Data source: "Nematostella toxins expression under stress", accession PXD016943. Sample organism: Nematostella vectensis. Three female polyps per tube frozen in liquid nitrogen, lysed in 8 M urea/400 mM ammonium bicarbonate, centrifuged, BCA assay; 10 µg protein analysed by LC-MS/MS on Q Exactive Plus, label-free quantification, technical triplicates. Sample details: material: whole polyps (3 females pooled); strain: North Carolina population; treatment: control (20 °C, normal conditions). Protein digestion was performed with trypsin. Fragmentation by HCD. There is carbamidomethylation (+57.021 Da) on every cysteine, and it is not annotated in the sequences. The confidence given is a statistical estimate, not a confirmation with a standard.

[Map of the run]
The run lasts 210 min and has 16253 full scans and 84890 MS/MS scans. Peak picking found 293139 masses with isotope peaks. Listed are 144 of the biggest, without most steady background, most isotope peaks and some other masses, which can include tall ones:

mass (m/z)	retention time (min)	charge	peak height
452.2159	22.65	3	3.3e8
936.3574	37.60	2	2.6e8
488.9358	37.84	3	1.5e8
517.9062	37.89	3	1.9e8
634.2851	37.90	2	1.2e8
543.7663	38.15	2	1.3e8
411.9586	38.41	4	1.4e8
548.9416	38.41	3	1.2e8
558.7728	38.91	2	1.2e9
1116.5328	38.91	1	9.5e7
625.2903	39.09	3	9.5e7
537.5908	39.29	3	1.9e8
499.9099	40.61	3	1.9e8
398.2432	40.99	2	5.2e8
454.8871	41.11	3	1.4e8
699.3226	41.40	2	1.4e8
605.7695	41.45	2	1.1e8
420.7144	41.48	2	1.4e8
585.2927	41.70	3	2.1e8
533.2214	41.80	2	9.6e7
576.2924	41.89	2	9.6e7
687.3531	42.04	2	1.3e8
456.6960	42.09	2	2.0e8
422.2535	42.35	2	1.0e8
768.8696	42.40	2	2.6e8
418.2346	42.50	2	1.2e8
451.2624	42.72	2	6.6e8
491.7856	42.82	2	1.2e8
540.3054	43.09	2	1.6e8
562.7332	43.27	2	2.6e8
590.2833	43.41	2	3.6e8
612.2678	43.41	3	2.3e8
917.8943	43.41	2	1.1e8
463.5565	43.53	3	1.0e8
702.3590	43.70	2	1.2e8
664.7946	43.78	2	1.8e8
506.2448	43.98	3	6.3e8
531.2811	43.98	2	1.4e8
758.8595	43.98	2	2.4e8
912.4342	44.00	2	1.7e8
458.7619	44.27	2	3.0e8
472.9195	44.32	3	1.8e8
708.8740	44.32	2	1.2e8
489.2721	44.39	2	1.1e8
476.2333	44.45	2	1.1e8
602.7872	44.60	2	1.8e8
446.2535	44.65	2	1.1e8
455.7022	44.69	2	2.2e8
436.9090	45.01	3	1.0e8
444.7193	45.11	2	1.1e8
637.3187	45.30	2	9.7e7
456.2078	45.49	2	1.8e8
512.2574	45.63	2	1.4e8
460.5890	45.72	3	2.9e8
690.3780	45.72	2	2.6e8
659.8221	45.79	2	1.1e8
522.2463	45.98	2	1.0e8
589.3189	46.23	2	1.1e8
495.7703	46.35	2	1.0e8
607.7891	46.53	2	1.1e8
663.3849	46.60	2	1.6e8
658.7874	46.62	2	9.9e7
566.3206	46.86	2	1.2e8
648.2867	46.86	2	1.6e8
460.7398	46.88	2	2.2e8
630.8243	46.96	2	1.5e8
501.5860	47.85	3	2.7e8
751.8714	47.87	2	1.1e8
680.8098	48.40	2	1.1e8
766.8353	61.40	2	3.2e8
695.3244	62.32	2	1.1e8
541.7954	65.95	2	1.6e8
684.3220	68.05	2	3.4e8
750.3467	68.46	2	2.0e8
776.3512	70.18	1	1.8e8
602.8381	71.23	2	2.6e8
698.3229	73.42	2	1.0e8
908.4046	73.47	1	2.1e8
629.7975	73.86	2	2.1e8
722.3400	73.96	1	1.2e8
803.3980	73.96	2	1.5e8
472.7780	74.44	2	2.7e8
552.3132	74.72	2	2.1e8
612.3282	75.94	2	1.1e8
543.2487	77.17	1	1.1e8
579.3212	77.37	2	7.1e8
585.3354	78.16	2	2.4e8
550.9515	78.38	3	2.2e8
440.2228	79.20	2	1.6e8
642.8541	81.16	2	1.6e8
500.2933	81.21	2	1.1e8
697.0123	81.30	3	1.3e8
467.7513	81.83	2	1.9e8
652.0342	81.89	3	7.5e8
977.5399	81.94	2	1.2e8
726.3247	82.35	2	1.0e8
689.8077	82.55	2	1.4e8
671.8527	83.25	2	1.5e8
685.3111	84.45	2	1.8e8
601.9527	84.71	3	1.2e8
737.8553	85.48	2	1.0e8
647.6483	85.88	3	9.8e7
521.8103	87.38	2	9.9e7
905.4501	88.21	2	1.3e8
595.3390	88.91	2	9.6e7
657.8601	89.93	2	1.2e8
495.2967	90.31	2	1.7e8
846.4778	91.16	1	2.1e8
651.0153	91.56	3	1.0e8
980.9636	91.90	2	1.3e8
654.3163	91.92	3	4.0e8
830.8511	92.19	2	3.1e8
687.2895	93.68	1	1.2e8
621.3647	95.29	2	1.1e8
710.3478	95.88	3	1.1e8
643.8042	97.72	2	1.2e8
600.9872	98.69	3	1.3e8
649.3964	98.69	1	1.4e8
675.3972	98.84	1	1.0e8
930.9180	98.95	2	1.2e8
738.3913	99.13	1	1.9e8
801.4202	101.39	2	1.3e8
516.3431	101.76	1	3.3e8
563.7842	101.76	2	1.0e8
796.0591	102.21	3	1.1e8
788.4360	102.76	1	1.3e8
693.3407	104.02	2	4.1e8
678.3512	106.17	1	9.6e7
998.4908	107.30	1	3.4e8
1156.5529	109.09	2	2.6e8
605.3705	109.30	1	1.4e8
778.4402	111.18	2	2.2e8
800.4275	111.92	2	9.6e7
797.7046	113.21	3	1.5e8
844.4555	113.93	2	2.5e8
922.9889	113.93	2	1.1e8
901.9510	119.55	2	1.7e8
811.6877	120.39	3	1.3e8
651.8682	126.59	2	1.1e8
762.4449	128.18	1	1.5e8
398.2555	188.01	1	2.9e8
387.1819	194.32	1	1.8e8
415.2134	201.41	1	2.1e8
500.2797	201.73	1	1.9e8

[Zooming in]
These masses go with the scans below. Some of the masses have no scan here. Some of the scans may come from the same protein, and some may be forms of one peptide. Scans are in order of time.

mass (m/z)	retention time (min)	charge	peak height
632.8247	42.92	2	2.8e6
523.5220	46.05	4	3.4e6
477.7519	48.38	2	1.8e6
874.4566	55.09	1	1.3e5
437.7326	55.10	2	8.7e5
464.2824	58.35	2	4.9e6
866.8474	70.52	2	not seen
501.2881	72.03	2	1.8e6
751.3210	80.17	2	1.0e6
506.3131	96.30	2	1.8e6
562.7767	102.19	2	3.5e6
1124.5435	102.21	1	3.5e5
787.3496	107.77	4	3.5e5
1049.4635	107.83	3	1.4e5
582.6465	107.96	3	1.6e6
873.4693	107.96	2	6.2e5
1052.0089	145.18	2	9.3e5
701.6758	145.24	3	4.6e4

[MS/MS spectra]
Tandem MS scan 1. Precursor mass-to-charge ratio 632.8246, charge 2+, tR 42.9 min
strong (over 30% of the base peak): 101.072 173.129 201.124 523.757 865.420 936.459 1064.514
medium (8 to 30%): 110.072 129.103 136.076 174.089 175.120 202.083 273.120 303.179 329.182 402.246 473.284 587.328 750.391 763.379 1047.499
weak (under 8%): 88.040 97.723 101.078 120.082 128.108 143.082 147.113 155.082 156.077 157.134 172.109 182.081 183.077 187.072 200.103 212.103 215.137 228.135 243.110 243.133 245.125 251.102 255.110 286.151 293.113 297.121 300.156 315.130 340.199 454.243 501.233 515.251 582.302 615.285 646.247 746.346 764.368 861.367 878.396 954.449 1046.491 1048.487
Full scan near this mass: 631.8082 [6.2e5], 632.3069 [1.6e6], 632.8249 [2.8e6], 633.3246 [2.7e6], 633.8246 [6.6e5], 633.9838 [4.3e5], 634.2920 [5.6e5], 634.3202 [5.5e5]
Ranking:
* TVQADYNAVQR [99%]
Source protein: Clathrin/coatomer adaptor adaptin-like N-terminal domain-containing protein (NEMVEDRAFT_v1g102295, A7S2T7)
What each peak is: 175.120 y1 | 303.179 y2 | 402.246 y3 | 473.284 y4 | 587.328 y5 | 750.391 y6 | 865.420 y7 | 936.459 y8 | 1064.514 y9 | 201.124 b2 | 329.182 b3 | 515.251 b5 | 286.151 y2-NH3 | 523.757 y9-H2O²⁺ | 173.129 a2 | 172.109 int(QA-CO) | 187.072 int(AD) | 200.103 int(QA) | 228.135 int(VQ) | 315.130 int(QAD) | 88.040 imm(D) | 101.072 imm(Q) | 136.076 imm(Y)

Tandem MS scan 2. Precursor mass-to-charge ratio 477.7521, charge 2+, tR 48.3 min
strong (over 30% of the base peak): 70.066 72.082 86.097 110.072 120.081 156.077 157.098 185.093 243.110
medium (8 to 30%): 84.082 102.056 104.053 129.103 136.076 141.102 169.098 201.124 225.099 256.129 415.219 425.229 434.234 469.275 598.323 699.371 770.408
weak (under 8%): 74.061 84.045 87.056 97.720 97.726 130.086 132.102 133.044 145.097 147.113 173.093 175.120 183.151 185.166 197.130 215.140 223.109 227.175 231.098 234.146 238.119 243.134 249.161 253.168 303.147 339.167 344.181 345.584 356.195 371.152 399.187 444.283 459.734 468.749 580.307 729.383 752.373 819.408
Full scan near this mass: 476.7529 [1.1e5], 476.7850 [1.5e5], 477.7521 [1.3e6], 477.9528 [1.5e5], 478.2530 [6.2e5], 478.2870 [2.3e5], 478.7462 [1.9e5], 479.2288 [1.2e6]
Ranking: no confident match

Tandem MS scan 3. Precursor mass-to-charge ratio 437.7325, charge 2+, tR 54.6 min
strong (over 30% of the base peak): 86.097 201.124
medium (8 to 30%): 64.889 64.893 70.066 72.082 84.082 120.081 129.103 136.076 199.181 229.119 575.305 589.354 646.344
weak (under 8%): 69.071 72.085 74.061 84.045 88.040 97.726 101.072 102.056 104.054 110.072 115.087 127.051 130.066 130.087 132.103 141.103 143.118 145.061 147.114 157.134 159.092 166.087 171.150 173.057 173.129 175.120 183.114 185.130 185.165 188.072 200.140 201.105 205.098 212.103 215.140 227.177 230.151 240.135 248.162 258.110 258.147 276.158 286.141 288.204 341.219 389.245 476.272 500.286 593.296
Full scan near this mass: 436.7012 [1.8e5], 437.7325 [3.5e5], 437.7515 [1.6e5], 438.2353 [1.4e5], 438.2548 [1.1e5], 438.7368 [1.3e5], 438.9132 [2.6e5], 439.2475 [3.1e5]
Ranking:
* DLAGEIEK [95%]
Source protein: Clathrin/coatomer adaptor adaptin-like N-terminal domain-containing protein (NEMVEDRAFT_v1g102295, A7S2T7)
What each peak is: 147.114 y1 | 276.158 y2 | 389.245 y3 | 575.305 y5 | 646.344 y6 | 229.119 b2 | 129.103 y1-H2O | 130.087 y1-NH3 | 258.147 y2-H2O | 88.040 a1 | 201.124 a2 | 157.134 int(LA-CO) | 185.130 int(LA) | 258.110 int(AGE) | 84.045 imm(E-H2O) | 84.082 imm(K-NH3) | 86.097 imm(L/I) | 102.056 imm(E)

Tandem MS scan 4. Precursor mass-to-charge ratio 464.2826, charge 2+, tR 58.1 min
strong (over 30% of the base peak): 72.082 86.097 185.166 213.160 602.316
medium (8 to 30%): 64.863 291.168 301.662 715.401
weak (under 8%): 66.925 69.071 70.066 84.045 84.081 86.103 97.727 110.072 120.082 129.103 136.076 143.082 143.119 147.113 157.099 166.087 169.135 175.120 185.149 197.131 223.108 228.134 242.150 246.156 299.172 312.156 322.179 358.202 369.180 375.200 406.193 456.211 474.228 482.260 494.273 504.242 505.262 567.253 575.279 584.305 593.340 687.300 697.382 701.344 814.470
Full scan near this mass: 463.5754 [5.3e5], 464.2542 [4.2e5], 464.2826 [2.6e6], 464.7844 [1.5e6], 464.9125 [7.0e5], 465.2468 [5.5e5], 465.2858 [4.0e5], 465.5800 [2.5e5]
Ranking:
* IVIPVDGSK [99%]
Source protein: UspA domain-containing protein (NEMVEDRAFT_v1g240837, A7RUT2)
What each peak is: 147.113 y1 | 291.168 y3 | 406.193 y4 | 505.262 y5 | 602.316 y6 | 301.662 y6²⁺ | 715.401 y7 | 358.202 y7²⁺ | 814.470 y8 | 213.160 b2 | 129.103 y1-H2O | 584.305 y6-H2O | 185.166 a2 | 169.135 int(PV-CO) | 197.131 int(PV) | 312.156 int(PVD) | 369.180 int(PVDG) | 456.211 int(PVDGS) | 70.066 imm(P) | 72.082 imm(V) | 84.081 imm(K-NH3) | 86.097 imm(L/I)

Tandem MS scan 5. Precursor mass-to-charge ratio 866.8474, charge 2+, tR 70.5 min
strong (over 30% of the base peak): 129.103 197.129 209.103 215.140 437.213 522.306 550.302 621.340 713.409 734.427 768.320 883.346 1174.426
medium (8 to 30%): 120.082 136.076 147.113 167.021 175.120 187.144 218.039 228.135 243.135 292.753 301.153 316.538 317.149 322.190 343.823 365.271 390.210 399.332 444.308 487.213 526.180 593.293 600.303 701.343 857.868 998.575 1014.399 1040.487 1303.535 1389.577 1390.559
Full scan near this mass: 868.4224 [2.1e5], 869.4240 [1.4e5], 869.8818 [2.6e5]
Ranking:
* LTAGSECMDGPCCFK [90%]
Source protein: Disintegrin domain-containing protein (NEMVEDRAFT_v1g212032, A7SGQ0)
What each peak is: 147.113 y1 | 768.320 y6 | 883.346 y7 | 1014.399 y8 | 1174.426 y9 | 215.140 b2 | 129.103 y1-H2O | 197.129 b2-H2O | 187.144 a2 | 317.149 int(TAGS) | 120.082 imm(F)

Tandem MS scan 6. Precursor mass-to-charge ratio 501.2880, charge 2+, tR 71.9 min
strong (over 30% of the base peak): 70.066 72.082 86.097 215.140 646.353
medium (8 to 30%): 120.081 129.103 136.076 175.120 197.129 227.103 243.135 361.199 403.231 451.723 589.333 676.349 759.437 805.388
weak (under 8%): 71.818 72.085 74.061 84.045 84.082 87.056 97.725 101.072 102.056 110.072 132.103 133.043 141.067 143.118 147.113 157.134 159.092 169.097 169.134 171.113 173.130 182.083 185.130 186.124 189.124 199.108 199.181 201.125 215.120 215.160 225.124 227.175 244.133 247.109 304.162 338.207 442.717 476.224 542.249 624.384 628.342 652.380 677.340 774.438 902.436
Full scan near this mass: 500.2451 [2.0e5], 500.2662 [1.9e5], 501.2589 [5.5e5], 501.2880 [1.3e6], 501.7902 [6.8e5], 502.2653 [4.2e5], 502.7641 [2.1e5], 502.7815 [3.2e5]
Ranking:
* ELLGSVVER [99%]
Source protein: NADP-dependent oxidoreductase domain-containing protein (NEMVEDRAFT_v1g181888, A7RTW5)
What each peak is: 175.120 y1 | 304.162 y2 | 403.231 y3 | 589.333 y5 | 646.353 y6 | 759.437 y7 | 243.135 b2 | 628.342 y6-H2O | 225.124 b2-H2O | 338.207 b3-H2O | 102.056 a1 | 215.140 a2 | 143.118 int(LG-CO) | 171.113 int(LG) | 199.181 int(LL-CO) | 227.175 int(LL) | 72.082 imm(V) | 84.045 imm(E-H2O) | 86.097 imm(L/I)

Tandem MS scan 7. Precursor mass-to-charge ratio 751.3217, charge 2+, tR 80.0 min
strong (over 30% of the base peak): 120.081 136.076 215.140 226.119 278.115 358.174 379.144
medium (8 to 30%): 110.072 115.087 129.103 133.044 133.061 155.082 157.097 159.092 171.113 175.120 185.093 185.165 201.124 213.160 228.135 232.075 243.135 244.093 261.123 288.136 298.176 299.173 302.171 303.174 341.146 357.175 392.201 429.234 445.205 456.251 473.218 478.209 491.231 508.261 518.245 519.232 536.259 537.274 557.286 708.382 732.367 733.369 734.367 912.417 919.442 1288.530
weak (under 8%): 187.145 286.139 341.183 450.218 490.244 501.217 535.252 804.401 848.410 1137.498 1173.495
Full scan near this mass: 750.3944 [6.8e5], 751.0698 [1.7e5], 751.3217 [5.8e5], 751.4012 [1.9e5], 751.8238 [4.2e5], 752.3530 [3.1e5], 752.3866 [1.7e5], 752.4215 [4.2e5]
Ranking:
* FGCSMDMELQQR [90%]
Source protein: Clathrin/coatomer adaptor adaptin-like N-terminal domain-containing protein (NEMVEDRAFT_v1g102295, A7S2T7)
What each peak is: 175.120 y1 | 303.174 y2 | 804.401 y6 | 919.442 y7 | 1137.498 y9 | 120.081 imm(F) | 133.044 imm(C(cam))

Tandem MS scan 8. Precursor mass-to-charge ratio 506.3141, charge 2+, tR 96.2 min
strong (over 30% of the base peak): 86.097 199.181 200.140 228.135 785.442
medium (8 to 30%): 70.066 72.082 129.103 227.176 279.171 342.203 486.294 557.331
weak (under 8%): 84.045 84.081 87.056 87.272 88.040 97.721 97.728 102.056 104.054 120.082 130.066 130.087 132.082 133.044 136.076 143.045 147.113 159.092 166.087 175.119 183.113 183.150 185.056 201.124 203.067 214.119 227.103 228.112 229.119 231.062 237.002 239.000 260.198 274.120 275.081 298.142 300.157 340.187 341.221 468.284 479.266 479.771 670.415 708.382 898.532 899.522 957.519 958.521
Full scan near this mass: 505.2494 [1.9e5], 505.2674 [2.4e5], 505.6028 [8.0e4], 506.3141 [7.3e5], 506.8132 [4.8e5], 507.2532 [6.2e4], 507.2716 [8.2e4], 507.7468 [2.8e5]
Ranking:
* LLDLAPELK [99%]
Source protein: Thiopurine S-methyltransferase (NEMVEDRAFT_v1g83542, A7RJ34)
What each peak is: 147.113 y1 | 260.198 y2 | 486.294 y4 | 557.331 y5 | 279.171 y5²⁺ | 670.415 y6 | 785.442 y7 | 898.532 y8 | 227.176 b2 | 342.203 b3 | 129.103 y1-H2O | 130.087 y1-NH3 | 468.284 y4-H2O | 199.181 a2 | 201.124 int(LD-CO) | 227.103 int(PE) | 229.119 int(LD) | 298.142 int(APE) | 300.157 int(DLA) | 340.187 int(PEL) | 70.066 imm(P) | 84.045 imm(E-H2O) | 84.081 imm(K-NH3) | 86.097 imm(L/I) | 88.040 imm(D) | 102.056 imm(E)

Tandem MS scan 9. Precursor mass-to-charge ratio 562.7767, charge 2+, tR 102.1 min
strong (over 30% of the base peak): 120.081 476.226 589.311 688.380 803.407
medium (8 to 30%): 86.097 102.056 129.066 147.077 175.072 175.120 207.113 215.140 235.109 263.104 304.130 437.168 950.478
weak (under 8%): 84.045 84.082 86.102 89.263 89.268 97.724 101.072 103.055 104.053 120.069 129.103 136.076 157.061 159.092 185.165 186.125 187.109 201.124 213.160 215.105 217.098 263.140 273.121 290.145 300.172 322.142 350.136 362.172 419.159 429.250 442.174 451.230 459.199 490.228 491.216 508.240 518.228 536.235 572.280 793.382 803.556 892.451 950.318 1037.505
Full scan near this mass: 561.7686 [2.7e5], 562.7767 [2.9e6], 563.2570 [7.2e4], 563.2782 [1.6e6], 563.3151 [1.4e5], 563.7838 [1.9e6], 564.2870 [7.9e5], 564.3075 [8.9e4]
Ranking:
* SSFDVIWDR [99%]
Source protein: Thiopurine S-methyltransferase (NEMVEDRAFT_v1g83542, A7RJ34)
What each peak is: 175.120 y1 | 290.145 y2 | 476.226 y3 | 589.311 y4 | 688.380 y5 | 803.407 y6 | 950.478 y7 | 1037.505 y8 | 175.072 b2 | 322.142 b3 | 437.168 b4 | 536.235 b5 | 273.121 y2-NH3 | 459.199 y3-NH3 | 572.280 y4-NH3 | 157.061 b2-H2O | 304.130 b3-H2O | 419.159 b4-H2O | 518.228 b5-H2O | 147.077 a2 | 508.240 a5 | 185.165 int(VI-CO) | 187.109 int(DV-CO) | 207.113 int(SF-CO) | 213.160 int(VI) | 215.105 int(DV) | 217.098 int(SF-H2O) | 235.109 int(SF) | 263.104 int(FD) | 300.172 int(IW) | 350.136 int(SFD) | 362.172 int(FDV) | 86.097 imm(L/I) | 120.081 imm(F) | 159.092 imm(W)

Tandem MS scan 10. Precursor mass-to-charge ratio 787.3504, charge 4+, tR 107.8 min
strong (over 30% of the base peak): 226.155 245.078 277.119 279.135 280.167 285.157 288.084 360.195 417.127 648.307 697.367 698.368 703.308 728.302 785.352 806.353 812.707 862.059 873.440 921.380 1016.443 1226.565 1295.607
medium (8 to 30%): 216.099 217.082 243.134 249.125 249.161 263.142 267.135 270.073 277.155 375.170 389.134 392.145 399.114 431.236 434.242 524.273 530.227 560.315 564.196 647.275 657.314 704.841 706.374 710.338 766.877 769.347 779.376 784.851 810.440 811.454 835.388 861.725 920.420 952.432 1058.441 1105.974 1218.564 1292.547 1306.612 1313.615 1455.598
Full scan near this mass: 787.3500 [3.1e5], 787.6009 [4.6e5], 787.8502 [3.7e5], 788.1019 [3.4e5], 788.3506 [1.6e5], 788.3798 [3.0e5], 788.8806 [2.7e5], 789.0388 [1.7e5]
Ranking:
* DGDEFFPKDEQGNVLYAYHDPCDTWK [90%]
Source protein: NADP-dependent oxidoreductase domain-containing protein (NEMVEDRAFT_v1g181888, A7RTW5)
What each peak is: 434.242 y3 | 806.353 y6 | 921.380 y7 | 1058.441 y8 | 1292.547 y10 | 1455.598 y11 | 728.302 y11²⁺ | 784.851 y12²⁺ | 1105.974 y18²⁺ | 1218.564 y20²⁺ | 812.707 y20³⁺ | 861.725 y21³⁺ | 288.084 b3 | 417.127 b4 | 564.196 b5 | 270.073 b3-H2O | 399.114 b4-H2O | 389.134 a4 | 392.145 int(DEF) | 785.352 y12²⁺ 13C | 862.059 y21³⁺ 13C

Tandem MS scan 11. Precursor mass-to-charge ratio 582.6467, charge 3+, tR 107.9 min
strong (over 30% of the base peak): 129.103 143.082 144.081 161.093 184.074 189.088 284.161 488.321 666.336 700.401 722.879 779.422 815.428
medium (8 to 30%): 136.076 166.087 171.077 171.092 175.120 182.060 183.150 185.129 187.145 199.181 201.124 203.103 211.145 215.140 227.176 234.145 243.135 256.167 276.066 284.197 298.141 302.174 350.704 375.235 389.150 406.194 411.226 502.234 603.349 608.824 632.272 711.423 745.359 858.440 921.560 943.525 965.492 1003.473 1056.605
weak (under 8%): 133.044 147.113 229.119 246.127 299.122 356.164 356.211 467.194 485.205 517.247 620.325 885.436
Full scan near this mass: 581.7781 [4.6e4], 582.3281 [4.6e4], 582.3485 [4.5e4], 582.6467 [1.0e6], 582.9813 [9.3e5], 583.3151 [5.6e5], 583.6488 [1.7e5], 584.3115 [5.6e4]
Ranking:
* STILDCLKDPDISIR [99%]
Source protein: Clathrin/coatomer adaptor adaptin-like N-terminal domain-containing protein (NEMVEDRAFT_v1g102295, A7S2T7)
What each peak is: 175.120 y1 | 375.235 y3 | 488.321 y4 | 603.349 y5 | 700.401 y6 | 350.704 y6²⁺ | 815.428 y7 | 943.525 y8 | 1056.605 y9 | 608.824 y10²⁺ | 666.336 y11²⁺ | 722.879 y12²⁺ | 779.422 y13²⁺ | 189.088 b2 | 302.174 b3 | 171.077 b2-H2O | 284.161 b3-H2O | 161.093 a2 | 187.145 int(TI-CO) | 199.181 int(IL-CO) | 201.124 int(IS) | 215.140 int(TI) | 227.176 int(IL) | 229.119 int(LD) | 276.066 int(DC) | 389.150 int(LDC) | 502.234 int(ILDC) | 517.247 int(DCLK) | 133.044 imm(C(cam))

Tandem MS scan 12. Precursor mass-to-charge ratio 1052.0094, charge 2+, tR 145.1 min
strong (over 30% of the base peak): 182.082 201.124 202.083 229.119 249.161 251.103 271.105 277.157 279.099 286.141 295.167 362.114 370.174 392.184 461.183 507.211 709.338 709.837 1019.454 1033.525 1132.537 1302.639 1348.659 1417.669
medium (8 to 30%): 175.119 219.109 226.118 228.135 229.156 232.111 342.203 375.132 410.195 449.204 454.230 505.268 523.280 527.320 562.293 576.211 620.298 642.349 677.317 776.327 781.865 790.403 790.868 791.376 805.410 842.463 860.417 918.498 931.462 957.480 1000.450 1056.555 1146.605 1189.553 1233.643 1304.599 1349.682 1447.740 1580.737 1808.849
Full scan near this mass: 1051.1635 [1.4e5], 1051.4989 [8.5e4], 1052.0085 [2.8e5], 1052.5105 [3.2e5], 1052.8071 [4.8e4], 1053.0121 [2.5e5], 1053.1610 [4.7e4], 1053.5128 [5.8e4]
Ranking:
* SNCVDSLKDLGLDYLDLY [99%]
Source protein: NADP-dependent oxidoreductase domain-containing protein (NEMVEDRAFT_v1g181888, A7RTW5)
What each peak is: 182.082 y1 | 295.167 y2 | 410.195 y3 | 523.280 y4 | 202.083 b2 | 362.114 b3 | 461.183 b4 | 576.211 b5 | 776.327 b7 | 1019.454 b9 | 1132.537 b10 | 1189.553 b11 | 1302.639 b12 | 1417.669 b13 | 709.338 b13²⁺ | 1580.737 b14 | 790.868 b14²⁺ | 1808.849 b16 | 277.157 y2-H2O | 392.184 y3-H2O | 505.268 y4-H2O | 781.865 b14-H2O²⁺ | 286.141 int(DLG) | 342.203 int(LDL) | 375.132 int(CVD) | 449.204 int(GLDY) | 507.211 int(DYLD) | 709.837 b13²⁺ 13C

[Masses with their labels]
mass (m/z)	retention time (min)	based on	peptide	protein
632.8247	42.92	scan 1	TVQADYNAVQR	Clathrin/coatomer adaptor adaptin-like N-terminal domain-containing protein (A7S2T7)
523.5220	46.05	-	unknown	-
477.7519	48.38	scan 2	unknown	-
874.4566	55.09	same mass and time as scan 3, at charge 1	DLAGEIEK	Clathrin/coatomer adaptor adaptin-like N-terminal domain-containing protein (A7S2T7)
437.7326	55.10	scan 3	DLAGEIEK	Clathrin/coatomer adaptor adaptin-like N-terminal domain-containing protein (A7S2T7)
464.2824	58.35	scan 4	IVIPVDGSK	UspA domain-containing protein (A7RUT2)
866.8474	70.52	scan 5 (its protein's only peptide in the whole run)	LTAGSECMDGPCCFK	Disintegrin domain-containing protein (A7SGQ0) (rests on one peptide)
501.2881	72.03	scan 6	ELLGSVVER	NADP-dependent oxidoreductase domain-containing protein (A7RTW5)
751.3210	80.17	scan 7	FGCSMDMELQQR	Clathrin/coatomer adaptor adaptin-like N-terminal domain-containing protein (A7S2T7)
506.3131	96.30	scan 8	LLDLAPELK	Thiopurine S-methyltransferase (A7RJ34)
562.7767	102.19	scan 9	SSFDVIWDR	Thiopurine S-methyltransferase (A7RJ34)
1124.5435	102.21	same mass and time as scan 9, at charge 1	SSFDVIWDR	Thiopurine S-methyltransferase (A7RJ34)
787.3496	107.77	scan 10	DGDEFFPKDEQGNVLYAYHDPCDTWK	NADP-dependent oxidoreductase domain-containing protein (A7RTW5)
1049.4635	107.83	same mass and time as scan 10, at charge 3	DGDEFFPKDEQGNVLYAYHDPCDTWK	NADP-dependent oxidoreductase domain-containing protein (A7RTW5)
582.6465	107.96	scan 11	STILDCLKDPDISIR	Clathrin/coatomer adaptor adaptin-like N-terminal domain-containing protein (A7S2T7)
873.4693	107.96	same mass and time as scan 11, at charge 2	STILDCLKDPDISIR	Clathrin/coatomer adaptor adaptin-like N-terminal domain-containing protein (A7S2T7)
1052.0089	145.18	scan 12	SNCVDSLKDLGLDYLDLY	NADP-dependent oxidoreductase domain-containing protein (A7RTW5)
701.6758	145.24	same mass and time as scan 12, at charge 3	SNCVDSLKDLGLDYLDLY	NADP-dependent oxidoreductase domain-containing protein (A7RTW5)

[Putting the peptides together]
- Scans 1, 3, 7 and 11: 4 peptides of Clathrin/coatomer adaptor adaptin-like N-terminal domain-containing protein (NEMVEDRAFT_v1g102295, A7S2T7). These scans cover residues 137-144, 335-345, 348-362 and 550-561 of its 617 residues.
- Scans 6, 10 and 12: 3 peptides of NADP-dependent oxidoreductase domain-containing protein (NEMVEDRAFT_v1g181888, A7RTW5). These scans cover residues 60-68, 89-106 and 116-141 of its 322 residues.
- Scans 8 and 9: 2 peptides of Thiopurine S-methyltransferase (NEMVEDRAFT_v1g83542, A7RJ34). These scans cover residues 90-107 of its 110 residues.